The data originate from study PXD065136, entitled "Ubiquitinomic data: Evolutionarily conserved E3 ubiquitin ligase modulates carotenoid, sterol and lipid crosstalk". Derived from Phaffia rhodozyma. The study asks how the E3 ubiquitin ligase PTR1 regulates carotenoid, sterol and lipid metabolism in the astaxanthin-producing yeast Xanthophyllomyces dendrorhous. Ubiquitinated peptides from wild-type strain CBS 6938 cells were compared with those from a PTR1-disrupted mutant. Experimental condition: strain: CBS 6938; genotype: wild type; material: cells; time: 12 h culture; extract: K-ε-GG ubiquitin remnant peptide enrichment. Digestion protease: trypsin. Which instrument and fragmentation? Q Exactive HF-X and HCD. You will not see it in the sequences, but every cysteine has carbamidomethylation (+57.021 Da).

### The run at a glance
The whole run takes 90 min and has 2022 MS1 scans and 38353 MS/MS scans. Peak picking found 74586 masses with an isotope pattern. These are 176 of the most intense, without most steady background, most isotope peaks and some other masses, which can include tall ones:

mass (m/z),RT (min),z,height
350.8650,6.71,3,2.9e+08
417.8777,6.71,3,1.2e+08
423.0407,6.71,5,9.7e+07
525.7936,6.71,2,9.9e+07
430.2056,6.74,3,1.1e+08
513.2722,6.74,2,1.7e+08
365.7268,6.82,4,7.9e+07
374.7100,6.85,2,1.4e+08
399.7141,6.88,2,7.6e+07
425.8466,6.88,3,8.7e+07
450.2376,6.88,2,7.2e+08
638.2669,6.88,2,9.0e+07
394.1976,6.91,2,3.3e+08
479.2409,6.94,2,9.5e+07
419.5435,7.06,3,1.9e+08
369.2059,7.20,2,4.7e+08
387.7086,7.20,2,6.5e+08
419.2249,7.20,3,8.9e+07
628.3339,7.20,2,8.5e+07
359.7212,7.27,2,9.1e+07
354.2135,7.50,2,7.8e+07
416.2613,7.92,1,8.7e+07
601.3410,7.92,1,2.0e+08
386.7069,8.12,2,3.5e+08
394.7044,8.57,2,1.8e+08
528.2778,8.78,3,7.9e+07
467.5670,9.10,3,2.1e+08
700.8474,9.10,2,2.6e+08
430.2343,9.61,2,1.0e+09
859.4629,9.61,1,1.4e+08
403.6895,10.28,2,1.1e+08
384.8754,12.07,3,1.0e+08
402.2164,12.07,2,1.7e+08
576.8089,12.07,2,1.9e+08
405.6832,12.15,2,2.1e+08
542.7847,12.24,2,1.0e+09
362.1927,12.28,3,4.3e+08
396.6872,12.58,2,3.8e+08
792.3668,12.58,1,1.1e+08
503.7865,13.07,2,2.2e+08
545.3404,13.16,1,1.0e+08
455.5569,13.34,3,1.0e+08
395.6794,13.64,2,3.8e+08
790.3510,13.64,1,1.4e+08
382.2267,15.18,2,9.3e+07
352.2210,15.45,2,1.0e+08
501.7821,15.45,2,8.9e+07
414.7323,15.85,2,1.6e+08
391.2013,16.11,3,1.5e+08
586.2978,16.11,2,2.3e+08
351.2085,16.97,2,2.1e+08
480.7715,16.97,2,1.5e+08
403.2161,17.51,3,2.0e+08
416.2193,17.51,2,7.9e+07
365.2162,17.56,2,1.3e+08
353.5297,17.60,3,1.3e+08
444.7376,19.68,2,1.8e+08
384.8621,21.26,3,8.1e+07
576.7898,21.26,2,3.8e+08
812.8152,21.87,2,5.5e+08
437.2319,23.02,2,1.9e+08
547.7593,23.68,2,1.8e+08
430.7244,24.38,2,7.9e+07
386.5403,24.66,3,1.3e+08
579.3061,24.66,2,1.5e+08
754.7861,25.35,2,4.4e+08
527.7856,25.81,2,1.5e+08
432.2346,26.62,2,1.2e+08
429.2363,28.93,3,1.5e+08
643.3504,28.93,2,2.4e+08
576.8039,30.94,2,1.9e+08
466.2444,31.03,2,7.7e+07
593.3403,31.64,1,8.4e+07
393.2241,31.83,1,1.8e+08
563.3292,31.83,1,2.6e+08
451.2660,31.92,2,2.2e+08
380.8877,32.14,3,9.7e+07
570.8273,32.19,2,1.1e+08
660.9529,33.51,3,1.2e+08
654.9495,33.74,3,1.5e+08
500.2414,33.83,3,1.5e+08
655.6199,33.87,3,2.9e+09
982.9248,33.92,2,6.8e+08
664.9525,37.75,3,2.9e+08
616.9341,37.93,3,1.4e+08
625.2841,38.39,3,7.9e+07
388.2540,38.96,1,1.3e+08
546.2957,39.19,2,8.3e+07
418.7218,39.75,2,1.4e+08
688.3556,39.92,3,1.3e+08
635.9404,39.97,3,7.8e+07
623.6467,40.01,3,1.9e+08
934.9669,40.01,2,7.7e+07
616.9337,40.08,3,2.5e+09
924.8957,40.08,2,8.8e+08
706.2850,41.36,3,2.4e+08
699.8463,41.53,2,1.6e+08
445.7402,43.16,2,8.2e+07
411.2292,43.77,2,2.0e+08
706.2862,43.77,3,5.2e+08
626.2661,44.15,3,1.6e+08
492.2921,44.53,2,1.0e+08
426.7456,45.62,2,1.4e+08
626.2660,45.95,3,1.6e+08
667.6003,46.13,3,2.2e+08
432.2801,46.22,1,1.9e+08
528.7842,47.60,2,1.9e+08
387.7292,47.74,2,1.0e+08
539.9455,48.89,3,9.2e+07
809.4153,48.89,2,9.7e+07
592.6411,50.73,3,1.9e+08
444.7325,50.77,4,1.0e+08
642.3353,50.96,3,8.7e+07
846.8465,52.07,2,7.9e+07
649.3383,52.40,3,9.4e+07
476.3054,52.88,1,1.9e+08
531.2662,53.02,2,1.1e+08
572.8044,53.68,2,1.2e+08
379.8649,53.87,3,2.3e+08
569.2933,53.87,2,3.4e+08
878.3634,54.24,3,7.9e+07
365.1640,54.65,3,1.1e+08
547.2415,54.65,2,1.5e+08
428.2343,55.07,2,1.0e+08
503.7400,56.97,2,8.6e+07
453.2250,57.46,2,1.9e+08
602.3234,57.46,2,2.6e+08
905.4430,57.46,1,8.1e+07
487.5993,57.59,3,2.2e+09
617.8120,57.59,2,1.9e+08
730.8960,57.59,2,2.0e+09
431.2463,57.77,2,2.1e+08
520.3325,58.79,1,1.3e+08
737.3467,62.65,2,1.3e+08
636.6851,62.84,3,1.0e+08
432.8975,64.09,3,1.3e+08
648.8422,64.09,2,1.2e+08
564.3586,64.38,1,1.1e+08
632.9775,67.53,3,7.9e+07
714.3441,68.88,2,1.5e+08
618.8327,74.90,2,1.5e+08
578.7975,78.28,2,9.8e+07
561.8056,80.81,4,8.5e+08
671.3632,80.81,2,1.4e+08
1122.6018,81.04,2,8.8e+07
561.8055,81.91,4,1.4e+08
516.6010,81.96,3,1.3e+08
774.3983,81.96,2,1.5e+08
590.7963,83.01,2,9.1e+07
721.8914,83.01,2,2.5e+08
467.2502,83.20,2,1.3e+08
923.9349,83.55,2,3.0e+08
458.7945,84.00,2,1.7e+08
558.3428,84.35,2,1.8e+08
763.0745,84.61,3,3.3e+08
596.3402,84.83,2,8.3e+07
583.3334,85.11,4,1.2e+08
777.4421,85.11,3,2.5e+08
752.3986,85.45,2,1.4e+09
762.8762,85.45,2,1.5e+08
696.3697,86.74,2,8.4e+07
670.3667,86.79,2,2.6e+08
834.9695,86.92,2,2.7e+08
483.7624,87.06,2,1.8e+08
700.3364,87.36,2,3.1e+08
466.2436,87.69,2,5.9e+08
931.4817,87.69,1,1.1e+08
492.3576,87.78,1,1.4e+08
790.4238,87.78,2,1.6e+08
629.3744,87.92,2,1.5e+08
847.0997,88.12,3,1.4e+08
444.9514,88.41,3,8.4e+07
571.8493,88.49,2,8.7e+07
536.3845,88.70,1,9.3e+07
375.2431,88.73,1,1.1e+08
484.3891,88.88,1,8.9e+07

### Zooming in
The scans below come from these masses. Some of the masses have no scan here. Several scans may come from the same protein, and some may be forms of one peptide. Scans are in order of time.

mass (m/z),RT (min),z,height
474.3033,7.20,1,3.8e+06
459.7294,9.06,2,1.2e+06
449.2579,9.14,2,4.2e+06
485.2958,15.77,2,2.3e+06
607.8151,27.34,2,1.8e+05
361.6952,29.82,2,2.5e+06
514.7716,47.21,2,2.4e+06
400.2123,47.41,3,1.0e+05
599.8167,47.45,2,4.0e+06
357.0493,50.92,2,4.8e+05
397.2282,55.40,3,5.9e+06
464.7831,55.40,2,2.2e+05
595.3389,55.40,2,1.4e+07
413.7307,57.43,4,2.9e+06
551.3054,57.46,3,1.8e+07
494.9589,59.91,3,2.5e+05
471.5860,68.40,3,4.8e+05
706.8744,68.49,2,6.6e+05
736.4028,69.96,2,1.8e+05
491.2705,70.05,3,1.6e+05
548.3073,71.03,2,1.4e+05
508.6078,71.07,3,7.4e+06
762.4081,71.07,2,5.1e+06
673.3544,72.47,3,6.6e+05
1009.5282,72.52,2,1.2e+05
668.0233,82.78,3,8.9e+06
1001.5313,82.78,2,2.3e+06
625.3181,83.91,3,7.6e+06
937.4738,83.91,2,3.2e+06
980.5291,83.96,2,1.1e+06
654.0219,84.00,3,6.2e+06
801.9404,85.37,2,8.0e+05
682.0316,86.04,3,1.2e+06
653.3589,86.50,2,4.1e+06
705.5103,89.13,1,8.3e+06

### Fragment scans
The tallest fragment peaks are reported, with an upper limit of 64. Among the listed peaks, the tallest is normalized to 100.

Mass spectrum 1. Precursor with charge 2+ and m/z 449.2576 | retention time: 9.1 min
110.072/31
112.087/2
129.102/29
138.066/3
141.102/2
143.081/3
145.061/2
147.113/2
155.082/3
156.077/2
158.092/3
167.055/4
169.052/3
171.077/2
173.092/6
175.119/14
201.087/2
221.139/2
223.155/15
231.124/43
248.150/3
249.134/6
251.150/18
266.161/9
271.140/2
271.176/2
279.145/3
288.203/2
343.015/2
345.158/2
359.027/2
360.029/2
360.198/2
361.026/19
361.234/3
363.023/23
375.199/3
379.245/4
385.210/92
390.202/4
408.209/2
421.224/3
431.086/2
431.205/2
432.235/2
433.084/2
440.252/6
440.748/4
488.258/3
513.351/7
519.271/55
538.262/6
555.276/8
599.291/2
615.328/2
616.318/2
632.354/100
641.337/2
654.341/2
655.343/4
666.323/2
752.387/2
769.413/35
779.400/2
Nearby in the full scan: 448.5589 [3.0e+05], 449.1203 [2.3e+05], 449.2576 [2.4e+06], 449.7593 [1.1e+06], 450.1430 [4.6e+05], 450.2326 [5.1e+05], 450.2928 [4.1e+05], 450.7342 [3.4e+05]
Assignments: y1 +R (175.12) | y2 +L (288.20) | y4 +AC (519.27) | y5 +L (632.35) | y6 +H (769.41) | y6++ (385.21) | b2 +KH (266.16) | b3 +L (379.25) | y1-NH3 (158.09) | y2-NH3 (271.18) | y3-NH3 (431.21) | y5-NH3 (615.33) | y6-NH3 (752.39) | b2-H2O (248.15) | b2-NH3 (249.13) | b3-H2O (361.23) | prec-H2O++ (440.25) | prec-NH3++ (440.75) | int(HL-CO) (223.16) | int(HL) (251.15) | int(LAC) (345.16) | imm. H (110.07) | imm. R-NH3 (112.09)
First choice: KHLACLR (98%)
From: Alpha-1,3-glucosyltransferase (A0A0F7SYB2, Phaffia rhodozyma)

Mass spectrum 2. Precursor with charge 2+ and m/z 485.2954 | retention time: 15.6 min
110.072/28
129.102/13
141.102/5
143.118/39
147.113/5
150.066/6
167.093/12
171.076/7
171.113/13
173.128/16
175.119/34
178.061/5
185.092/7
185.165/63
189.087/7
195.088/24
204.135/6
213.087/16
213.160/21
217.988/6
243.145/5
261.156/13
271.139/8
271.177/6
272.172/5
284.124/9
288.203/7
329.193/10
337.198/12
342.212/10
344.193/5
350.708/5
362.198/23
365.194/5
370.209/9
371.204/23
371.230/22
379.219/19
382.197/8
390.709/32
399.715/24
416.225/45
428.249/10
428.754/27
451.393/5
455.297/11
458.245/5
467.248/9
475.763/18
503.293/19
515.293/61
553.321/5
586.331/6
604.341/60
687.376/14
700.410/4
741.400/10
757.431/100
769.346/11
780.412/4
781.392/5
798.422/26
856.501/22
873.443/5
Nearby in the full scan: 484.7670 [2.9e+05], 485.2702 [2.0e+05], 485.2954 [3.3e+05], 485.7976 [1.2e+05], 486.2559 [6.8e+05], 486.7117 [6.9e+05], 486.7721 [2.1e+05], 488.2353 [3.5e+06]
Assignments: y1 +R (175.12) | y2 +P (272.17) | y3 +G (329.19) | y4 +S (416.23) | y5 +V (515.29) | y6 +K(+114.04) (757.43) | y6++ (379.22) | y7 +V (856.50) | y7++ (428.75) | b2 +IV (213.16) | b3 +K(+114.04) (455.30) | a2 (185.17)
First choice: IVK(+114.04)VSGPR (99%)
From: Alpha-1,3-glucosyltransferase (A0A0F7SYB2, Phaffia rhodozyma)

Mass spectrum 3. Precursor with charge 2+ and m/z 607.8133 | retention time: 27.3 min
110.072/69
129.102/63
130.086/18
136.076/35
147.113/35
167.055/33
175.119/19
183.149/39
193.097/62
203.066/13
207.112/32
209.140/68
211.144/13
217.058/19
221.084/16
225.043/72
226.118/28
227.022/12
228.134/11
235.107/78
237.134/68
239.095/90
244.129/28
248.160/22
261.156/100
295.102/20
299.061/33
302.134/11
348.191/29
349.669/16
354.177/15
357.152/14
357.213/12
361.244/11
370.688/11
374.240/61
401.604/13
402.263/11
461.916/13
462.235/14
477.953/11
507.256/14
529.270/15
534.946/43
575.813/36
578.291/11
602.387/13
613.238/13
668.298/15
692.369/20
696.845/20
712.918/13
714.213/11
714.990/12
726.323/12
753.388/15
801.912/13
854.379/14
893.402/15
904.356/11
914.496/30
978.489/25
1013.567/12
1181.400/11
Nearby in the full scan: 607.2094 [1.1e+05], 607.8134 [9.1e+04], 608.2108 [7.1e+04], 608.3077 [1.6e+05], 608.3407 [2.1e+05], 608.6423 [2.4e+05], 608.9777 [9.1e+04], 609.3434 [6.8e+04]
Assignments: y1 +K (147.11) | y2 +T (248.16) | y3 +L (361.24) | y5 +IQ (602.39) | y8 +NM(+15.99)D (978.49) | b2 +HV (237.13) | b5 +NM(+15.99)D (613.24) | b6 +I (726.32) | b7 +Q (854.38) | y1-H2O (129.10) | y1-NH3 (130.09) | y8-CH4SO (914.50) | y9-CH4SO (1013.57) | a2 (209.14) | prec-CH4SO++ (575.81) | imm. H (110.07)
First choice: HVNM(+15.99)DIQLTK (99%)
From: Alpha-1,3-glucosyltransferase (A0A0F7SYB2, Phaffia rhodozyma)

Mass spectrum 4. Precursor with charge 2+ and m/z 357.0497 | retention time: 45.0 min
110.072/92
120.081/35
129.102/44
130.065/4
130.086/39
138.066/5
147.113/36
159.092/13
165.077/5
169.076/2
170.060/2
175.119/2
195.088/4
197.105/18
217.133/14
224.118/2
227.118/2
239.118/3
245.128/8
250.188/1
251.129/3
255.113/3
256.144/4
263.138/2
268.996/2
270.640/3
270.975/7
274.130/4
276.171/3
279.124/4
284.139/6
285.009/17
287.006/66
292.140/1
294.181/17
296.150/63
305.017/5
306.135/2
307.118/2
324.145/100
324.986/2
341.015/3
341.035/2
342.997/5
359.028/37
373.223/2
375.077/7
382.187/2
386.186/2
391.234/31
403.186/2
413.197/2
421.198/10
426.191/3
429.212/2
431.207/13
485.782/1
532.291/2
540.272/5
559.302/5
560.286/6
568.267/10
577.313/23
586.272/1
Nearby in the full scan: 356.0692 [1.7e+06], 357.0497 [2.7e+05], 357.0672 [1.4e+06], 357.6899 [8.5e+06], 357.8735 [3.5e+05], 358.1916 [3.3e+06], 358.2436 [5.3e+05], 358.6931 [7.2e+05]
Assignments: none made
First choice: unassigned

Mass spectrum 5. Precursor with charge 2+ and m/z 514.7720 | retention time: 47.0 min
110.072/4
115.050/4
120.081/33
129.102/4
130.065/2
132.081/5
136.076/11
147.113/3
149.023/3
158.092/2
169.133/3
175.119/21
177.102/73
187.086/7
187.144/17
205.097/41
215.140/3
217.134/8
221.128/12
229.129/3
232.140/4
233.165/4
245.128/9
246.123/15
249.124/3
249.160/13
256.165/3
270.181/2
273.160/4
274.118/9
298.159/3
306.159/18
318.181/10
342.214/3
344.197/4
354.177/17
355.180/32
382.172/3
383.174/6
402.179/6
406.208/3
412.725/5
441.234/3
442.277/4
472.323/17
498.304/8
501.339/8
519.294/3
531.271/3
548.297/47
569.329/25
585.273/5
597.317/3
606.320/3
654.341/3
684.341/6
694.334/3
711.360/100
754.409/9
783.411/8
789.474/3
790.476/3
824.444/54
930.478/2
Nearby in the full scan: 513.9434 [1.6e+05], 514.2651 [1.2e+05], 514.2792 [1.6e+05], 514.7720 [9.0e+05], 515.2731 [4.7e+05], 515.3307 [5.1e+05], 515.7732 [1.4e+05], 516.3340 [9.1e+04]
Assignments: y1 +R (175.12) | y2 +M (306.16) | y3 +K(+114.04) (548.30) | y4 +Y (711.36) | y5 +L (824.44) | y5++ (412.73) | b2 +GF (205.10) | b3 +L (318.18) | y1-NH3 (158.09) | y3-NH3 (531.27) | y4-NH3 (694.33) | b2-H2O (187.09) | a2 (177.10) | int(YK(+114.04)) (406.21) | int(LYK(+114.04)) (519.29) | imm. F (120.08) | imm. Y (136.08)
First choice: GFLYK(+114.04)MR (99%)
From: Alpha-1,3-glucosyltransferase (A0A0F7SYB2, Phaffia rhodozyma)

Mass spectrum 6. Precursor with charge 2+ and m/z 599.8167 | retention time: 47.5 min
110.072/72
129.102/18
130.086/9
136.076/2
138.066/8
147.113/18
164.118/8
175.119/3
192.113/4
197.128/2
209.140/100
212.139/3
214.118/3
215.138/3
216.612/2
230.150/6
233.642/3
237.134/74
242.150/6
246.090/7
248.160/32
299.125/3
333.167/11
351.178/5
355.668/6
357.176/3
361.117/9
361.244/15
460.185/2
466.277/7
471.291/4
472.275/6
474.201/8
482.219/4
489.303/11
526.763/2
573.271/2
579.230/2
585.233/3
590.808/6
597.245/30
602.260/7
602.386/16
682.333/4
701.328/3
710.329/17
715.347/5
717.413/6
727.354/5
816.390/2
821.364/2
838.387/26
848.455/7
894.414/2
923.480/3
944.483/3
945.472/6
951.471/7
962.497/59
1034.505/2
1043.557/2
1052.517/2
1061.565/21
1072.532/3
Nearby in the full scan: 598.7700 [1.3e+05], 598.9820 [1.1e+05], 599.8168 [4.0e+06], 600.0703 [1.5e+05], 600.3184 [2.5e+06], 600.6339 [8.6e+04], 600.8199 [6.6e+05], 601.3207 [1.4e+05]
Compared with scan 3, the neutral mass is about 15.99 Da lighter. The peaks in common include scan 3's b2, y1, y2, y3 and y5. Moved by the same mass: that scan's b5 to 597.25, b6 to 710.33, b7 to 838.39, y8 to 962.50.
Assignments: y1 +K (147.11) | y2 +T (248.16) | y3 +L (361.24) | y4 +Q (489.30) | y5 +I (602.39) | y6 +D (717.41) | y7 +M (848.46) | y8 +N (962.50) | y9 +V (1061.57) | b2 +HV (237.13) | b3 +N (351.18) | b4 +M (482.22) | b5 +D (597.25) | b5++ (299.13) | b6 +I (710.33) | b6++ (355.67) | b7 +Q (838.39) | b8 +L (951.47) | b9 +T (1052.52) | b9++ (526.76) | y1-H2O (129.10) | y1-NH3 (130.09) | y2-H2O (230.15) | y4-H2O (471.29) | y4-NH3 (472.28) | y8-H2O (944.48) | y8-NH3 (945.47) | y9-H2O (1043.56) | b3-H2O (333.17) | b5-H2O (579.23) | b7-NH3 (821.36) | b9-H2O (1034.51) | a2 (209.14) | a6 (682.33) | a8 (923.48) | prec-H2O++ (590.81) | int(LT-H2O) (197.13) | int(VN) (214.12) | int(LT) (215.14) | int(IQ) (242.15) | int(NM) (246.09) | int(DIQ) (357.18) | int(NMD) (361.12) | int(VNMD) (460.19) | int(NMDI) (474.20) | imm. H (110.07)
First choice: HVNMDIQLTK (99%)
From: Alpha-1,3-glucosyltransferase (A0A0F7SYB2, Phaffia rhodozyma)

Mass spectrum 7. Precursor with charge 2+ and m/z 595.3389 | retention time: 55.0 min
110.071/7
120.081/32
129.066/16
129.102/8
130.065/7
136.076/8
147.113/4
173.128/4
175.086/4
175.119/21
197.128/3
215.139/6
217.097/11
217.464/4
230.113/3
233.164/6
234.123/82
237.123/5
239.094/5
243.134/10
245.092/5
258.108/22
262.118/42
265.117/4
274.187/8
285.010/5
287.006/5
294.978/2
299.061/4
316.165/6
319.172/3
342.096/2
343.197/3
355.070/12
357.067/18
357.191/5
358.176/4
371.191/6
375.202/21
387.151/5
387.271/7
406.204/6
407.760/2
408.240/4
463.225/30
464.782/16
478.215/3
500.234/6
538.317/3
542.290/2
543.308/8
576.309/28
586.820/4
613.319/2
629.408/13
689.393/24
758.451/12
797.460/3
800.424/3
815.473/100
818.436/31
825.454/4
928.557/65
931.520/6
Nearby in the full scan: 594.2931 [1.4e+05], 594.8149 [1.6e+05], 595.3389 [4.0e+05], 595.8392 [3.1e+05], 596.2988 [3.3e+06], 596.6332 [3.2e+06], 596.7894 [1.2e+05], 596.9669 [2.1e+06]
Assignments: y1 +R (175.12) | y2 +V (274.19) | y3 +I (387.27) | y4 +K(+114.04) (629.41) | y5 +E (758.45) | y6 +G (815.47) | y6++ (408.24) | y7 +L (928.56) | y7++ (464.78) | y8++ +F (538.32) | b2 +NF (262.12) | b3 +L (375.20) | y6-H2O (797.46) | b2-NH3 (245.09) | b3-H2O (357.19) | b3-NH3 (358.18) | a2 (234.12) | prec-NH3++ (586.82) | int(LGEK(+114.04)) (542.29) | imm. F (120.08)
First choice: NFLGEK(+114.04)IVR (99%)
From: Alpha-1,3-glucosyltransferase (A0A0F7SYB2, Phaffia rhodozyma)
Probable second peptide in the scan: GAEIEIIGSGSR, charge 2, m/z 594.82; its peaks: b2 (129.07) | b3 (258.11) | y3 (319.17) | b4 (371.19) | y4 (406.20) | y5 (463.23) | b5 (500.23) | y6 (576.31) | b6 (613.32) | y7 (689.39) | y8 (818.44) | y9 (931.52)

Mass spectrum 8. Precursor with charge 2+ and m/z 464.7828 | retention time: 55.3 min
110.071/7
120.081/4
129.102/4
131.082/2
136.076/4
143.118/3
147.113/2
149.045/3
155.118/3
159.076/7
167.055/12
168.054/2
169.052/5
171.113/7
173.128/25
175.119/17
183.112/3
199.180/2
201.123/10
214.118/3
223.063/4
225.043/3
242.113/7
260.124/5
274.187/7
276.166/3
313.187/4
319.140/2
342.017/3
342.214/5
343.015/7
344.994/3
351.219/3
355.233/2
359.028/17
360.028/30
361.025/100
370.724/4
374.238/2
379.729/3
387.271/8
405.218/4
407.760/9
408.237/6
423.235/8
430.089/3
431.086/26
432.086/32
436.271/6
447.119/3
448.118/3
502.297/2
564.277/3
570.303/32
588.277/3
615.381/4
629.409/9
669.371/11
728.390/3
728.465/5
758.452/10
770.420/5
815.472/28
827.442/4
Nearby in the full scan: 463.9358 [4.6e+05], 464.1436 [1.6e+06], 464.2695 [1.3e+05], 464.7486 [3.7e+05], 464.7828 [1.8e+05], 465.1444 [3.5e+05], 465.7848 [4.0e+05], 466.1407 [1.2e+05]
Relative to scan 7, the neutral mass is about 261.11 Da lighter. The two peak together, so the shorter may have broken off the longer in the ion source. Recurring here: scan 7's y1, y2, y3, y4, y5, y6 and y6++.
Assignments: y1 +R (175.12) | y2 +V (274.19) | y3 +I (387.27) | y4 +K(+114.04) (629.41) | y5 +E (758.45) | y5++ (379.73) | y6 +G (815.47) | y6++ (408.24) | b2 +LG (171.11) | y5-H2O++ (370.72) | a2 (143.12)
First choice: LGEK(+114.04)IVR (99%)
From: Alpha-1,3-glucosyltransferase (A0A0F7SYB2, Phaffia rhodozyma)

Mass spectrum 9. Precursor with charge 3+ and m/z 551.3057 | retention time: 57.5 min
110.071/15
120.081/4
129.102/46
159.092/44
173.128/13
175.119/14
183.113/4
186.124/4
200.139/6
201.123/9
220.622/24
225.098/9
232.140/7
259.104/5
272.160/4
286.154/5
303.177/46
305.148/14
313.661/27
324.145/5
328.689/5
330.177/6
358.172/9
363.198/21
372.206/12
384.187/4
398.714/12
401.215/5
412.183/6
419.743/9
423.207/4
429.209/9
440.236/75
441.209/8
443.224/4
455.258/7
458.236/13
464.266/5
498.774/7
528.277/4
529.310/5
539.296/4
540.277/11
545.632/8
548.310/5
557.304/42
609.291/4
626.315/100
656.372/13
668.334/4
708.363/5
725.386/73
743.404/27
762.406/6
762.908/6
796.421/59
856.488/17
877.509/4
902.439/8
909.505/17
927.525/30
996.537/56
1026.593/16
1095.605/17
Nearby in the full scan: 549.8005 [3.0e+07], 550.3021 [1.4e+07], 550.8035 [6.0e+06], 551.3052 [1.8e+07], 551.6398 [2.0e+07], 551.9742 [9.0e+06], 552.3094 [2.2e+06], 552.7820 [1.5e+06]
Assignments: y1 +R (175.12) | y3 +GA (303.18) | y4 +H (440.24) | y4++ (220.62) | y5 +W (626.32) | y5++ (313.66) | y6 +V (725.39) | y6++ (363.20) | y7 +A (796.42) | y7++ (398.71) | y8 +L (909.51) | y8++ (455.26) | y9 +S (996.54) | y9++ (498.77) | y10 +V (1095.61) | y10++ (548.31) | y15++ (762.41) | b2 +KA (200.14) | b5 +GSN (458.24) | b6 +V (557.30) | b7 +V (656.37) | b7++ (328.69) | b8 +S (743.40) | b8++ (372.21) | b9 +L (856.49) | b10 +A (927.53) | b10++ (464.27) | b11 +V (1026.59) | y3-NH3 (286.15) | y4-NH3 (423.21) | y5-NH3 (609.29) | y5-NH3++ (305.15) | y6-NH3 (708.36) | b2-NH3 (183.11) | b3-H2O++ (120.08) | b5-NH3 (441.21) | b6-H2O (539.30) | b6-NH3 (540.28) | b9-H2O++ (419.74) | a6 (529.31) | prec-NH3+++ (545.63) | int(SL-CO) (173.13) | int(SL) (201.12) | int(GSN) (259.10) | int(SLA) (272.16) | int(WH) (324.15) | int(GSNV) (358.17) | imm. H (110.07) | imm. W (159.09) | y15++ isotope (762.91)
First choice: KAGSNVVSLAVWHGAR (99%)
From: Alpha-1,3-glucosyltransferase (A0A0F7SYB2, Phaffia rhodozyma)

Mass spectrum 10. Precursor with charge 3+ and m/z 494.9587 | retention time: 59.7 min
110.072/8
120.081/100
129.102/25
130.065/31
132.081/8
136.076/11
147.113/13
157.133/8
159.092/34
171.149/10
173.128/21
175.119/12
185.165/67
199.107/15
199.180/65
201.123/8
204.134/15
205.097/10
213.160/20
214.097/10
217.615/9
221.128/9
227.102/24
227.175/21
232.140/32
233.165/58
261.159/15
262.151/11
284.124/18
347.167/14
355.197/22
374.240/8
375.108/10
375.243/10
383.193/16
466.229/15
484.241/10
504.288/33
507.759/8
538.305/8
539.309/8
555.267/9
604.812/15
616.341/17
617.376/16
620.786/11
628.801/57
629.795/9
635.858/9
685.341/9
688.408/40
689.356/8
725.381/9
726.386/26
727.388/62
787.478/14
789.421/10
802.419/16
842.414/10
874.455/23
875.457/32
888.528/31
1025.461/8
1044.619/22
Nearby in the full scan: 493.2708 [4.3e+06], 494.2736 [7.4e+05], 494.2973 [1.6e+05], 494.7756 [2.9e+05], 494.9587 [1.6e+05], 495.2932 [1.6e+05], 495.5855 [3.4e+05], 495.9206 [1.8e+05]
Assignments: y1 +R (175.12) | y2 +S (262.15) | y3 +K(+114.04) (504.29) | y4 +I (617.38) | y5 +A (688.41) | y6 +V (787.48) | y7 +T (888.53) | y9 +GV (1044.62) | y11++ +PE (635.86) | b2 +VI (213.16) | a2 (185.17) | int(PEG) (284.12) | int(PEGV) (383.19) | int(PEGVT) (484.24)
First choice: VIPEGVTVAIK(+114.04)SR (99%)
From: Alpha-1,3-glucosyltransferase (A0A0F7SYB2, Phaffia rhodozyma)

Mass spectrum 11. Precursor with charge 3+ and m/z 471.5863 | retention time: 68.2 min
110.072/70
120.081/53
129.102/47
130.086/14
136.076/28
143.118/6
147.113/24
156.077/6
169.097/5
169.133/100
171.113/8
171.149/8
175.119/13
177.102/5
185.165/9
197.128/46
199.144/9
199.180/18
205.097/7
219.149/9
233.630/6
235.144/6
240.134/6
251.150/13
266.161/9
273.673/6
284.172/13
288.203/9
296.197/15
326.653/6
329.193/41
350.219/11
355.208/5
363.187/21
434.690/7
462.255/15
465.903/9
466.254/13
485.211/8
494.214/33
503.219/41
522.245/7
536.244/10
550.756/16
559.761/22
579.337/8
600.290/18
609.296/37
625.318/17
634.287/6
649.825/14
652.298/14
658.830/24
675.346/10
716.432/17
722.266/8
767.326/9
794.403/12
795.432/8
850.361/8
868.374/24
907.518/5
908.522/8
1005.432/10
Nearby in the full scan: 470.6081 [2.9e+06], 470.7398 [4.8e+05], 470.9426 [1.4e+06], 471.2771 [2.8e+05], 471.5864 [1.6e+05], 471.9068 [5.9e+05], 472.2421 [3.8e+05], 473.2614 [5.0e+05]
Assignments: y1 +K (147.11) | y3 +SE (363.19) | y4 +V (462.26) | y5 +Y (625.32) | b5 (675.35) | y1-H2O (129.10) | y1-NH3 (130.09) | imm. F (120.08) | imm. Y (136.08)
First choice: K(+114.04)FLDGLYVSEK (99%)
From: Alpha-1,3-glucosyltransferase (A0A0F7SYB2, Phaffia rhodozyma)

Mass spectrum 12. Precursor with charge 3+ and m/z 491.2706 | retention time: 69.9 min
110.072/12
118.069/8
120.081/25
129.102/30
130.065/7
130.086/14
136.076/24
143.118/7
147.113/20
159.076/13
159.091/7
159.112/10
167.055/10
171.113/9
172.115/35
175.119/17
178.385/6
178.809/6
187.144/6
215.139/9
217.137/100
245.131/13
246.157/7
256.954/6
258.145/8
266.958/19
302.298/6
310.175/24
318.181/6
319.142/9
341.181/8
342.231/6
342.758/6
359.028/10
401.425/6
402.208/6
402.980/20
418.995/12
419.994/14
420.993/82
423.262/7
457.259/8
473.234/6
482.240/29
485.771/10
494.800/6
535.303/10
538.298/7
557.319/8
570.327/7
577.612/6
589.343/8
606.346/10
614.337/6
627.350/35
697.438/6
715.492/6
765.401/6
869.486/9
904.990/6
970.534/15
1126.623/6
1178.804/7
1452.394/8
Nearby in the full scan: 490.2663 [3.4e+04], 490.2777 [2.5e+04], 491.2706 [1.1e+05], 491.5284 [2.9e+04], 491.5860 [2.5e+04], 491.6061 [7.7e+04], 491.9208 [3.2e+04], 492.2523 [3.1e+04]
Assignments: y1 +K (147.11) | y2 +Y (310.18) | y3 +L (423.26) | y4 +F (570.33) | y5 +G (627.35) | y6 +K(+114.04) (869.49) | y7 +T (970.53) | y7++ (485.77) | y8++ +V (535.30) | y9 +G (1126.62) | y10++ +T (614.34) | b2 +MI (245.13) | y1-H2O (129.10) | y1-NH3 (130.09) | a2 (217.14) | a3 (318.18) | int(TGV) (258.15) | imm. F (120.08) | imm. Y (136.08)
First choice: MITGVTK(+114.04)GFLYK (99%)
From: Alpha-1,3-glucosyltransferase (A0A0F7SYB2, Phaffia rhodozyma)

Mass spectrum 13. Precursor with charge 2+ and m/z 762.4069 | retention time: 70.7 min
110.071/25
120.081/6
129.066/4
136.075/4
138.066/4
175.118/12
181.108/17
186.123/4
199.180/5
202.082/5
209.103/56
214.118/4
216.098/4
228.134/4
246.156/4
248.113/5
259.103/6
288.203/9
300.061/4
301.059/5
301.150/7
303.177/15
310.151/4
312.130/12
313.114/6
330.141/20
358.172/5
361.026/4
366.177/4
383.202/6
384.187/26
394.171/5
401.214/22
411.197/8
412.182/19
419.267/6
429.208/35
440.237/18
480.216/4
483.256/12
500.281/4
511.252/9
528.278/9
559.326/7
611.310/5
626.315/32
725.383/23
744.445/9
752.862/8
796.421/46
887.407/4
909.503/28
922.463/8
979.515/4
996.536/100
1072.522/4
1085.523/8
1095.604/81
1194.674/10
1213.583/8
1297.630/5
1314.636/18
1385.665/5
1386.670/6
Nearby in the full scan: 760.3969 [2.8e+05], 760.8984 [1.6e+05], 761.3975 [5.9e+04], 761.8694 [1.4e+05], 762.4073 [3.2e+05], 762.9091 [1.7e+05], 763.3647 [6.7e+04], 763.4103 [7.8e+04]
Relative to scan 9, this peptide measures about 128.10 Da lighter. The peaks in common include scan 9's y3, y4, y5, y6, y7, y8, y9 and y10. Shifted by that mass: scan 9's b5 to 330.14 (b4 here), b6 to 429.21 (b5 here), b7 to 528.28 (b6 here).
Assignments: y1 +R (175.12) | y2 +A (246.16) | y3 +G (303.18) | y4 +H (440.24) | y5 +W (626.32) | y6 +V (725.38) | y7 +A (796.42) | y8 +L (909.50) | y9 +S (996.54) | y10 +V (1095.60) | y11 +V (1194.67) | b2 +AG (129.07) | b3 +S (216.10) | b4 +N (330.14) | b5 +V (429.21) | b6 +V (528.28) | y9-NH3 (979.52) | b4-H2O (312.13) | b4-NH3 (313.11) | b5-H2O (411.20) | b5-NH3 (412.18) | b6-NH3 (511.25) | a5 (401.21) | a6 (500.28) | int(NV-CO) (186.12) | int(SN) (202.08) | int(NV) (214.12) | int(GSN) (259.10) | int(SNV) (301.15) | int(GSNV) (358.17) | imm. H (110.07)
First choice: AGSNVVSLAVWHGAR (99%)
From: Alpha-1,3-glucosyltransferase (A0A0F7SYB2, Phaffia rhodozyma)

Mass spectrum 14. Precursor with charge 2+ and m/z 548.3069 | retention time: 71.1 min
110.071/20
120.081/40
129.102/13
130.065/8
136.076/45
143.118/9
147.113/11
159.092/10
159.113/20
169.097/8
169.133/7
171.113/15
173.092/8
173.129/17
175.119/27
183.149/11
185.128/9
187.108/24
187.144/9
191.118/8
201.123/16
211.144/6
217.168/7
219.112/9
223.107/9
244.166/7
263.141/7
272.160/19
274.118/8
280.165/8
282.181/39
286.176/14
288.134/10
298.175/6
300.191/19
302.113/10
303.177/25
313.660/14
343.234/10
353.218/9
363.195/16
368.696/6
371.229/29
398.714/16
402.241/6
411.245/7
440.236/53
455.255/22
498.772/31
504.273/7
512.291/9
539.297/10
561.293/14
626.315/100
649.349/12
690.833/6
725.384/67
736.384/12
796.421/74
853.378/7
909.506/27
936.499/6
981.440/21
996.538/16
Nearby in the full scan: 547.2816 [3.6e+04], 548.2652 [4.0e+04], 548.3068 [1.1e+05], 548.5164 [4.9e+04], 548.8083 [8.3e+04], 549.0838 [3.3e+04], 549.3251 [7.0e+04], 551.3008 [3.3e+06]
Compared with scan 13, the neutral mass is about 428.20 Da lighter. Shared peaks include that scan's y1, y3, y4, y5, y6, y7, y8 and y9.
Assignments: y1 +R (175.12) | y3 +GA (303.18) | y4 +H (440.24) | y5 +W (626.32) | y5++ (313.66) | y6 +V (725.38) | y6++ (363.20) | y7 +A (796.42) | y7++ (398.71) | y8 +L (909.51) | y8++ (455.26) | y9 +S (996.54) | y9++ (498.77) | b2 +VS (187.11) | b3 +L (300.19) | b4 +A (371.23) | b2-H2O (169.10) | b3-H2O (282.18) | b4-H2O (353.22) | a2 (159.11) | a4 (343.23) | prec-H2O++ (539.30) | int(AV-CO) (143.12) | int(AV) (171.11) | int(SL-CO) (173.13) | int(LA) (185.13) | int(SL) (201.12) | int(SLA) (272.16) | imm. H (110.07) | imm. W (159.09)
First choice: VSLAVWHGAR (99%)
From: Alpha-1,3-glucosyltransferase (A0A0F7SYB2, Phaffia rhodozyma)

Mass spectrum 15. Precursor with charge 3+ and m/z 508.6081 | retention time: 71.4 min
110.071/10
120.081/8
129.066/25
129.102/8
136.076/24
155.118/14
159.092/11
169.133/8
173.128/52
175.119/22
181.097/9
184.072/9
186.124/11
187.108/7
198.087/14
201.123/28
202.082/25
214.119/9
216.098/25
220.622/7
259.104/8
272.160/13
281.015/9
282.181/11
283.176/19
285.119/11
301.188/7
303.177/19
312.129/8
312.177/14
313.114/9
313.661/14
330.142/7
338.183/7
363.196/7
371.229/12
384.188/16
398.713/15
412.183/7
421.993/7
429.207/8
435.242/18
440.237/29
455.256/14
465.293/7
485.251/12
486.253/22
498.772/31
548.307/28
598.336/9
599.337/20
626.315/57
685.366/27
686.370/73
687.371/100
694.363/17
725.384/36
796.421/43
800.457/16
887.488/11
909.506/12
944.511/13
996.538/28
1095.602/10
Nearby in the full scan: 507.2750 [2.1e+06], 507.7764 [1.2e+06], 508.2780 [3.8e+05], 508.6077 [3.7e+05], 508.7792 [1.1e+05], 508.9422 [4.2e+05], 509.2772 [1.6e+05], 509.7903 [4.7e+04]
The same neutral mass as scan 13, at another charge. Shared peaks include scan 13's y3, y4, y5, y6, y7, y8, y9 and y10.
Assignments: y1 +R (175.12) | y3 +GA (303.18) | y4 +H (440.24) | y4++ (220.62) | y5 +W (626.32) | y5++ (313.66) | y6 +V (725.38) | y6++ (363.20) | y7 +A (796.42) | y7++ (398.71) | y8 +L (909.51) | y8++ (455.26) | y9 +S (996.54) | y9++ (498.77) | y10 +V (1095.60) | y10++ (548.31) | b2 +AG (129.07) | b3 +S (216.10) | b4 +N (330.14) | b5 +V (429.21) | b3-H2O (198.09) | b4-H2O (312.13) | b4-NH3 (313.11) | b5-NH3 (412.18) | int(SL-CO) (173.13) | int(SN-H2O) (184.07) | int(NV-CO) (186.12) | int(VS) (187.11) | int(SL) (201.12) | int(SN) (202.08) | int(NV) (214.12) | int(GSN) (259.10) | int(SLA) (272.16) | int(VSLA) (371.23) | imm. H (110.07) | imm. W (159.09)
First choice: AGSNVVSLAVWHGAR (99%)
From: Alpha-1,3-glucosyltransferase (A0A0F7SYB2, Phaffia rhodozyma)

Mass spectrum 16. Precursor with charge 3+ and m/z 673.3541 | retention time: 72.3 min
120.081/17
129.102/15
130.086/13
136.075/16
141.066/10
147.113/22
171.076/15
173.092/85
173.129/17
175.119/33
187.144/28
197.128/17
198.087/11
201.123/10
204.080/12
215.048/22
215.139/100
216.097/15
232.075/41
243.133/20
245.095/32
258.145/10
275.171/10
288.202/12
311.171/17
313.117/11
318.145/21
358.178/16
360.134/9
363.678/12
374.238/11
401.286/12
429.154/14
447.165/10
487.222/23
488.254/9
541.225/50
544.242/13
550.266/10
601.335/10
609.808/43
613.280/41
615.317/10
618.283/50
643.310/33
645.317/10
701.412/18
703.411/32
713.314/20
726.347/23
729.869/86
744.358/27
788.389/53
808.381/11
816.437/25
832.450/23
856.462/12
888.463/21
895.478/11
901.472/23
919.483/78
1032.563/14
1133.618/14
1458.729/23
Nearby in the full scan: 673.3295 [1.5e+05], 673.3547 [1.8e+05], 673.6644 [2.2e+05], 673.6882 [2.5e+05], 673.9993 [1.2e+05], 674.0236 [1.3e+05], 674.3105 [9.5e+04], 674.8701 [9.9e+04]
Assignments: y1 +K (147.11) | y2 +Q (275.17) | y3 +V (374.24) | y5 +SK(+114.04) (703.41) | y6 +E (832.45) | y7 +S (919.48) | y8 +I (1032.56) | y9 +T (1133.62) | y15++ (888.46) | b2 +EI (243.13) | b4 +PM(+15.99) (487.22) | y1-H2O (129.10) | y1-NH3 (130.09) | y2-NH3 (258.15) | y7-H2O (901.47) | y15-CH4SO++ (856.46) | a2 (215.14) | int(IPM(+15.99)) (358.18) | int(PM(+15.99)LEG) (544.24) | int(PM(+15.99)LEGV) (643.31)
First choice: EIPM(+15.99)LEGVTISESK(+114.04)VQK (99%)
From: Alpha-1,3-glucosyltransferase (A0A0F7SYB2, Phaffia rhodozyma)

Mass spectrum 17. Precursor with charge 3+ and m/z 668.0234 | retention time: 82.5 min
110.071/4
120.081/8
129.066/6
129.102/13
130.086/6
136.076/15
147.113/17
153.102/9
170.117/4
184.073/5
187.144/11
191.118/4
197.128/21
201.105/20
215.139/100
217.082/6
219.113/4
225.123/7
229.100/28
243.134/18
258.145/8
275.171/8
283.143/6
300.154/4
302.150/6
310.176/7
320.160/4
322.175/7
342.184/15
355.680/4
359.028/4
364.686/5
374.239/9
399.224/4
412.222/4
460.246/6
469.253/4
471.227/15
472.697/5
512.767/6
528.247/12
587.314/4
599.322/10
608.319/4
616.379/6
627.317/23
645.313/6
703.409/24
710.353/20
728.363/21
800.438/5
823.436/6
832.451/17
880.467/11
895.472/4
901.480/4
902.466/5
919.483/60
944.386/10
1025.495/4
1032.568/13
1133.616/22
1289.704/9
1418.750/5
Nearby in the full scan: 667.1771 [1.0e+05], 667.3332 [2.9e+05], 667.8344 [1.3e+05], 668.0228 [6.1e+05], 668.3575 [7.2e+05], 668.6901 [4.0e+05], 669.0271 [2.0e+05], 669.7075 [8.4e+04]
Against scan 16, the neutral mass is about 15.99 Da lighter. Recurring here: scan 16's y1, y2, y3, y5, y6, y7, y8 and y9. Moved by the same mass, divided by the ion's charge: that scan's b4 to 471.23, y15++ to 880.47.
Assignments: y1 +K (147.11) | y2 +Q (275.17) | y3 +V (374.24) | y4 +K(+114.04) (616.38) | y5 +S (703.41) | y6 +E (832.45) | y7 +S (919.48) | y7++ (460.25) | y8 +I (1032.57) | y9 +T (1133.62) | y11 +GV (1289.70) | y12 +E (1418.75) | y15++ +PML (880.47) | y15+++ (587.31) | b2 +EI (243.13) | b4 +PM (471.23) | y1-H2O (129.10) | y1-NH3 (130.09) | y2-NH3 (258.15) | y7-H2O (901.48) | y7-NH3 (902.47) | b2-H2O (225.12) | b3-H2O (322.18) | a2 (215.14) | int(PM-CO) (201.11) | int(SE) (217.08) | int(PM) (229.10) | int(LEG) (300.15) | int(IPM) (342.18) | int(LEGV) (399.22) | int(PMLEG) (528.25) | int(PMLEGV) (627.32)
First choice: EIPMLEGVTISESK(+114.04)VQK (99%)
From: Alpha-1,3-glucosyltransferase (A0A0F7SYB2, Phaffia rhodozyma)

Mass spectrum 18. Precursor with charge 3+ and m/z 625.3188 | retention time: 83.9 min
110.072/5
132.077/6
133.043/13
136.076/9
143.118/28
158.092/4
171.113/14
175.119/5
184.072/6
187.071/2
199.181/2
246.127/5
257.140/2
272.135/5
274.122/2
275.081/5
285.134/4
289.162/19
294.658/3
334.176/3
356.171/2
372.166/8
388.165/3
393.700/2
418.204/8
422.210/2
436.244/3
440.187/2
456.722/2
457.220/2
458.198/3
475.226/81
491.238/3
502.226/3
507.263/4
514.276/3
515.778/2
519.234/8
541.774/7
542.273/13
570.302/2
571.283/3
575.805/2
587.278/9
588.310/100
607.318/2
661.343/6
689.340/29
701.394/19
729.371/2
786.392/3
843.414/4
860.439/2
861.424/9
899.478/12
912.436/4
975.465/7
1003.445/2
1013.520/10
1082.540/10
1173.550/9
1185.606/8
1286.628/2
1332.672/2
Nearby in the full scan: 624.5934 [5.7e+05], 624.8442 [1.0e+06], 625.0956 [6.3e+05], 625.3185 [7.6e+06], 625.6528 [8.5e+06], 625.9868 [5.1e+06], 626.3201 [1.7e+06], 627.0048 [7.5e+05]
Assignments: y1 +R (175.12) | y3 +GG (289.16) | y4 +E (418.20) | y5 +G (475.23) | y6 +I (588.31) | y6++ (294.66) | y7 +I (701.39) | y8 +C (861.42) | y9 +N (975.47) | y11 +PI (1185.61) | y12 +F (1332.67) | b2 +AV (171.11) | b3 +Y (334.18) | b5 +AH (542.27) | b6 +F (689.34) | b7 +P (786.39) | b7++ (393.70) | b8 +I (899.48) | b9 +N (1013.52) | b9++ (507.26) | b10 +C (1173.55) | b10++ (587.28) | b11 +I (1286.63) | y1-NH3 (158.09) | y3-NH3 (272.14) | y5-H2O (457.22) | y5-NH3 (458.20) | y6-H2O (570.30) | y6-NH3 (571.28) | y8-H2O (843.41) | y8-H2O++ (422.21) | a2 (143.12) | a5 (514.28) | a6 (661.34) | int(GE) (187.07) | int(CI-CO) (246.13) | int(HF-CO) (257.14) | int(CI) (274.12) | int(NC) (275.08) | int(HF) (285.13) | int(AHF) (356.17) | int(YAH) (372.17) | int(INC) (388.17) | int(YAHF) (519.23) | imm. H (110.07) | imm. C(cam) (133.04) | imm. Y (136.08)
First choice: AVYAHFPINCIIGEGGR (99%)
From: Alpha-1,3-glucosyltransferase (A0A0F7SYB2, Phaffia rhodozyma)

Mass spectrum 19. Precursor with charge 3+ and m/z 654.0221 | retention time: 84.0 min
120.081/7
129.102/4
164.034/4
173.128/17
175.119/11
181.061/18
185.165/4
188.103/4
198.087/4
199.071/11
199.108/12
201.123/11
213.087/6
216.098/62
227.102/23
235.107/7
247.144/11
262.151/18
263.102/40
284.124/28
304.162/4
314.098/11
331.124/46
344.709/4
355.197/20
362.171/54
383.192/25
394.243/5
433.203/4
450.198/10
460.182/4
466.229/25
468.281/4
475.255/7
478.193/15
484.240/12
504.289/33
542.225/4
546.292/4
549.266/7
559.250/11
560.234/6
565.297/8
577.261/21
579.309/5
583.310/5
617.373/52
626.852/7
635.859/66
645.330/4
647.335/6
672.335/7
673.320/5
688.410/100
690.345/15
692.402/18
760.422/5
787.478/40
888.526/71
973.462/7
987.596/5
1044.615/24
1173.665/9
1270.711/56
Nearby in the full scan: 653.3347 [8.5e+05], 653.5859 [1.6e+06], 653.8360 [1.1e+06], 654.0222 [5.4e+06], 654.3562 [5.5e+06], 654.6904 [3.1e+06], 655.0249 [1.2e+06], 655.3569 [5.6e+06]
Against scan 10, this peptide measures about 477.19 Da heavier. Recurring here: scan 10's y2, y3, y4, y5, y6, y7, y9 and y11++. Moved by the same mass: scan 10's b2 to 690.35 (b6 here).
Assignments: y1 +R (175.12) | y2 +S (262.15) | y3 +K(+114.04) (504.29) | y4 +I (617.37) | y5 +A (688.41) | y5++ (344.71) | y6 +V (787.48) | y6++ (394.24) | y7 +T (888.53) | y8 +V (987.60) | y9 +G (1044.62) | y10 +E (1173.67) | y11 +P (1270.71) | y11++ (635.86) | y12++ +I (692.40) | b2 +SQ (216.10) | b3 +D (331.12) | b4 +F (478.19) | b5 +V (577.26) | b6 +I (690.35) | b9 +PEG (973.46) | y11-H2O++ (626.85) | b2-H2O (198.09) | b2-NH3 (199.07) | b3-NH3 (314.10) | b4-H2O (460.18) | b5-H2O (559.25) | b5-NH3 (560.23) | b6-H2O (672.34) | b6-NH3 (673.32) | a2 (188.10) | a4 (450.20) | a5 (549.27) | int(VT-CO) (173.13) | int(PE-CO) (199.11) | int(VT) (201.12) | int(PE) (227.10) | int(DF-CO) (235.11) | int(FV) (247.14) | int(DF) (263.10) | int(PEG) (284.12) | int(DFV) (362.17) | int(PEGV) (383.19) | int(DFVI) (475.26) | int(PEGVT) (484.24) | int(PEGVTV) (583.31) | imm. F (120.08)
First choice: SQDFVIPEGVTVAIK(+114.04)SR (99%)
From: Alpha-1,3-glucosyltransferase (A0A0F7SYB2, Phaffia rhodozyma)

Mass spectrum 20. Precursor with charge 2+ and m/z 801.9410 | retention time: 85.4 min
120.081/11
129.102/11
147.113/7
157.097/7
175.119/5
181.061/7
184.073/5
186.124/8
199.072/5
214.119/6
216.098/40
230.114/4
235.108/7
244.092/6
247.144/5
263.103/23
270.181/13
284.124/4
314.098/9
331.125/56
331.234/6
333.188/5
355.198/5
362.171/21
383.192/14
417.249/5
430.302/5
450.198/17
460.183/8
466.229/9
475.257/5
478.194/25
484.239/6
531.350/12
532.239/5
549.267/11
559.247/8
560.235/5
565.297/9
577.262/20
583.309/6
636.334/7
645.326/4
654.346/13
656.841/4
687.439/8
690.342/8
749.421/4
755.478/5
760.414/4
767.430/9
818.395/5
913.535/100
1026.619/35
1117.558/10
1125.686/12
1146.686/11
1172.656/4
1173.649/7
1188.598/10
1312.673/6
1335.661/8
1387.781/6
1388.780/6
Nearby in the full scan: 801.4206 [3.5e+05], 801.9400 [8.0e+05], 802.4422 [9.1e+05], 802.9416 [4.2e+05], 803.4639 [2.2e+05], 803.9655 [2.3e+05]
Relative to scan 19, the neutral mass is about 357.18 Da lighter. The peaks in common include scan 19's b2, b3, b4, b5 and b6. Moved by the same mass: that scan's y3 to 147.11 (y1 here), y5 to 331.23 (y3 here), y6 to 430.30 (y4 here), y7 to 531.35 (y5 here), y9 to 687.44 (y7 here).
Assignments: y1 +K (147.11) | y3 +AI (331.23) | y4 +V (430.30) | y5 +T (531.35) | y7 +GV (687.44) | y9 +PE (913.54) | y10 +I (1026.62) | y11 +V (1125.69) | y13 +DF (1387.78) | b2 +SQ (216.10) | b3 +D (331.13) | b4 +F (478.19) | b5 +V (577.26) | b6 +I (690.34) | y1-H2O (129.10) | y14-H2O++ (749.42) | b2-NH3 (199.07) | b3-NH3 (314.10) | b4-H2O (460.18) | b5-H2O (559.25) | b5-NH3 (560.24) | a4 (450.20) | a5 (549.27) | int(GV) (157.10) | int(DF-CO) (235.11) | int(QD) (244.09) | int(FV) (247.14) | int(DF) (263.10) | int(PEG) (284.12) | int(DFV) (362.17) | int(PEGV) (383.19) | int(DFVI) (475.26) | int(PEGVT) (484.24) | int(PEGVTV) (583.31) | imm. F (120.08) | y13 isotope (1388.78)
First choice: SQDFVIPEGVTVAIK (99%)
From: Alpha-1,3-glucosyltransferase (A0A0F7SYB2, Phaffia rhodozyma)

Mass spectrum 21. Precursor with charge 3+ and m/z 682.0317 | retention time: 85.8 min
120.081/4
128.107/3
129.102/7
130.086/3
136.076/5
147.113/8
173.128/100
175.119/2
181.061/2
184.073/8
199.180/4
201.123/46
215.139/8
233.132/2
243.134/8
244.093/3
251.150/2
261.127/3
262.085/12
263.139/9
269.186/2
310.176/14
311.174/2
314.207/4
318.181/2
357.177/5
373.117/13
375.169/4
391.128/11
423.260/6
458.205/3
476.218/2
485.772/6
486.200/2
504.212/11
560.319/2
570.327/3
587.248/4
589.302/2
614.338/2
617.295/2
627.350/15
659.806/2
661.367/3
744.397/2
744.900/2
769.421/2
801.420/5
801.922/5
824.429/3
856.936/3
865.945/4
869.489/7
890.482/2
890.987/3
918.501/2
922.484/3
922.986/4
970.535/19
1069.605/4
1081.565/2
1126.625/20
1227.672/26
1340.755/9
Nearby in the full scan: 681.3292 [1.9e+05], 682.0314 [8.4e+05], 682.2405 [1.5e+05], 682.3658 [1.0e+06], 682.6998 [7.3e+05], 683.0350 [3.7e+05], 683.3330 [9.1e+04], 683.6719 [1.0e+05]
Against scan 12, the neutral mass is about 572.28 Da heavier. Recurring here: scan 12's y3, y4, y5, y6, y7, y7++, y9 and y10++.
Assignments: y1 +K (147.11) | y2 +Y (310.18) | y3 +L (423.26) | y4 +F (570.33) | y5 +G (627.35) | y6 +K(+114.04) (869.49) | y7 +T (970.54) | y7++ (485.77) | y8 +V (1069.61) | y9 +G (1126.63) | y10 +T (1227.67) | y10++ (614.34) | y11 +I (1340.76) | y12++ +M(+15.99) (744.40) | y13++ +N (801.42) | y14++ +E (865.95) | y15++ +I (922.48) | b2 +SL (201.12) | b3 +I (314.21) | y1-H2O (129.10) | y1-NH3 (130.09) | y13-CH4SO++ (769.42) | y14-H2O++ (856.94) | y15-CH4SO++ (890.48) | a2 (173.13) | int(IT) (215.14) | int(M(+15.99)I-CO) (233.13) | int(IE) (243.13) | int(EN) (244.09) | int(M(+15.99)I) (261.13) | int(NM(+15.99)) (262.09) | int(GFL) (318.18) | int(IEN) (357.18) | int(ENM(+15.99)-H2O) (373.12) | int(NM(+15.99)I) (375.17) | int(ENM(+15.99)) (391.13) | int(NM(+15.99)IT) (476.22) | int(IENM(+15.99)) (504.21) | int(K(+114.04)GFL) (560.32) | imm. F (120.08) | imm. Y (136.08) | y12++ isotope (744.90) | y13++ isotope (801.92) | y15-CH4SO++ isotope (890.99) | y15++ isotope (922.99)
First choice: SLIENM(+15.99)ITGVTK(+114.04)GFLYK (99%)
From: Alpha-1,3-glucosyltransferase (A0A0F7SYB2, Phaffia rhodozyma)

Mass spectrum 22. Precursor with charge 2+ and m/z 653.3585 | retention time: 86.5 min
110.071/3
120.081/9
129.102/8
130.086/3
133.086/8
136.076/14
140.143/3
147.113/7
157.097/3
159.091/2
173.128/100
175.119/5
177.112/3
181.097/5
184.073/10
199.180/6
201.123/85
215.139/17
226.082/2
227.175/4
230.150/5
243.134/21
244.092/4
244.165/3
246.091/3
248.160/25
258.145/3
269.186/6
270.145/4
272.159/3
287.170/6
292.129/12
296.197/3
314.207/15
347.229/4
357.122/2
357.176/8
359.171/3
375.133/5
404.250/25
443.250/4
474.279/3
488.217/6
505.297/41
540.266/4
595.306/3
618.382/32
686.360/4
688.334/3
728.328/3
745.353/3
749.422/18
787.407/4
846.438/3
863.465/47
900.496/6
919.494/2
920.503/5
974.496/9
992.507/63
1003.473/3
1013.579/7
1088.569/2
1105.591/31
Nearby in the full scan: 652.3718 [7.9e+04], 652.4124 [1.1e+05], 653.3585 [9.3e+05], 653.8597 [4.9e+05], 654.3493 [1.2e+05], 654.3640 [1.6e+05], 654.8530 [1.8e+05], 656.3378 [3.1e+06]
Compared with scan 21, the neutral mass is about 738.37 Da lighter. The peaks in common include scan 21's b2, b3 and y1.
Assignments: y1 +K (147.11) | y2 +T (248.16) | y3 +V (347.23) | y4 +G (404.25) | y5 +T (505.30) | y6 +I (618.38) | y7 +M (749.42) | y8 +N (863.47) | y9 +E (992.51) | y10 +I (1105.59) | b2 +SL (201.12) | b3 +I (314.21) | b4 +E (443.25) | b6 +NM (688.33) | y1-H2O (129.10) | y1-NH3 (130.09) | y2-H2O (230.15) | y8-NH3 (846.44) | y9-H2O (974.50) | y10-NH3 (1088.57) | b3-H2O (296.20) | b5-NH3 (540.27) | a2 (173.13) | int(GV) (157.10) | int(LI-CO) (199.18) | int(IT) (215.14) | int(EN-H2O) (226.08) | int(LI) (227.18) | int(IE) (243.13) | int(EN) (244.09) | int(NM) (246.09) | int(TGV) (258.15) | int(ITG) (272.16) | int(ENM-H2O) (357.12) | int(IEN) (357.18) | int(ENM) (375.13) | int(IENM) (488.22)
First choice: SLIENMITGVTK (99%)
From: Alpha-1,3-glucosyltransferase (A0A0F7SYB2, Phaffia rhodozyma)

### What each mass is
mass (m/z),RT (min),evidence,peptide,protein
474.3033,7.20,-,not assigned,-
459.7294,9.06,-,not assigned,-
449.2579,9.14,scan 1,KHLACLR,"Alpha-1,3-glucosyltransferase (A0A0F7SYB2)"
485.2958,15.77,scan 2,IVK(+114.04)VSGPR,"Alpha-1,3-glucosyltransferase (A0A0F7SYB2)"
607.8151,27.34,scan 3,HVNM(+15.99)DIQLTK,"Alpha-1,3-glucosyltransferase (A0A0F7SYB2)"
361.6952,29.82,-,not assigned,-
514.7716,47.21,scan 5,GFLYK(+114.04)MR,"Alpha-1,3-glucosyltransferase (A0A0F7SYB2)"
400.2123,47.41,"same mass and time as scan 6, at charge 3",HVNMDIQLTK,"Alpha-1,3-glucosyltransferase (A0A0F7SYB2)"
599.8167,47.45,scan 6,HVNMDIQLTK,"Alpha-1,3-glucosyltransferase (A0A0F7SYB2)"
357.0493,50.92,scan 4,not assigned,-
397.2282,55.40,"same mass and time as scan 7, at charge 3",NFLGEK(+114.04)IVR,"Alpha-1,3-glucosyltransferase (A0A0F7SYB2)"
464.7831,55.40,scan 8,LGEK(+114.04)IVR,"Alpha-1,3-glucosyltransferase (A0A0F7SYB2)"
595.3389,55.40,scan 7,NFLGEK(+114.04)IVR,"Alpha-1,3-glucosyltransferase (A0A0F7SYB2)"
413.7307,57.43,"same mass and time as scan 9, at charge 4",KAGSNVVSLAVWHGAR,"Alpha-1,3-glucosyltransferase (A0A0F7SYB2)"
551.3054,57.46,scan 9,KAGSNVVSLAVWHGAR,"Alpha-1,3-glucosyltransferase (A0A0F7SYB2)"
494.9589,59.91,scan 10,VIPEGVTVAIK(+114.04)SR,"Alpha-1,3-glucosyltransferase (A0A0F7SYB2)"
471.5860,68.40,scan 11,K(+114.04)FLDGLYVSEK,"Alpha-1,3-glucosyltransferase (A0A0F7SYB2)"
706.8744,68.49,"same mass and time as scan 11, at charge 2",K(+114.04)FLDGLYVSEK,"Alpha-1,3-glucosyltransferase (A0A0F7SYB2)"
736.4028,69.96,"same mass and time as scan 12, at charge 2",MITGVTK(+114.04)GFLYK,"Alpha-1,3-glucosyltransferase (A0A0F7SYB2)"
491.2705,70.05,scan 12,MITGVTK(+114.04)GFLYK,"Alpha-1,3-glucosyltransferase (A0A0F7SYB2)"
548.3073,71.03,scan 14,VSLAVWHGAR,"Alpha-1,3-glucosyltransferase (A0A0F7SYB2)"
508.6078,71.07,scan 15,AGSNVVSLAVWHGAR,"Alpha-1,3-glucosyltransferase (A0A0F7SYB2)"
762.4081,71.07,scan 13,AGSNVVSLAVWHGAR,"Alpha-1,3-glucosyltransferase (A0A0F7SYB2)"
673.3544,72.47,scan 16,EIPM(+15.99)LEGVTISESK(+114.04)VQK,"Alpha-1,3-glucosyltransferase (A0A0F7SYB2)"
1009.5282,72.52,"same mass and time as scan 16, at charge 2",EIPM(+15.99)LEGVTISESK(+114.04)VQK,"Alpha-1,3-glucosyltransferase (A0A0F7SYB2)"
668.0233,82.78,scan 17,EIPMLEGVTISESK(+114.04)VQK,"Alpha-1,3-glucosyltransferase (A0A0F7SYB2)"
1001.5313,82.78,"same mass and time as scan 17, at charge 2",EIPMLEGVTISESK(+114.04)VQK,"Alpha-1,3-glucosyltransferase (A0A0F7SYB2)"
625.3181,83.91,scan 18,AVYAHFPINCIIGEGGR,"Alpha-1,3-glucosyltransferase (A0A0F7SYB2)"
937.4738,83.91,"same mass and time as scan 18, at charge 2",AVYAHFPINCIIGEGGR,"Alpha-1,3-glucosyltransferase (A0A0F7SYB2)"
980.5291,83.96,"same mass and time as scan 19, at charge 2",SQDFVIPEGVTVAIK(+114.04)SR,"Alpha-1,3-glucosyltransferase (A0A0F7SYB2)"
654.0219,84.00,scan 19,SQDFVIPEGVTVAIK(+114.04)SR,"Alpha-1,3-glucosyltransferase (A0A0F7SYB2)"
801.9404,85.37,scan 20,SQDFVIPEGVTVAIK,"Alpha-1,3-glucosyltransferase (A0A0F7SYB2)"
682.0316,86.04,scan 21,SLIENM(+15.99)ITGVTK(+114.04)GFLYK,"Alpha-1,3-glucosyltransferase (A0A0F7SYB2)"
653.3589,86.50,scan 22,SLIENMITGVTK,"Alpha-1,3-glucosyltransferase (A0A0F7SYB2)"
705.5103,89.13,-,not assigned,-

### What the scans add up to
- Scans 1, 2, 3, 5, 6, 7, 8, 9, 10, 11, 12, 13, 14, 15, 16, 17, 18, 19, 20, 21 and 22: 18 peptides of Alpha-1,3-glucosyltransferase (A0A0F7SYB2, Phaffia rhodozyma). These scans cover residues 625-649, 658-690, 694-729, 735-760 and 793-803 of its 810 residues.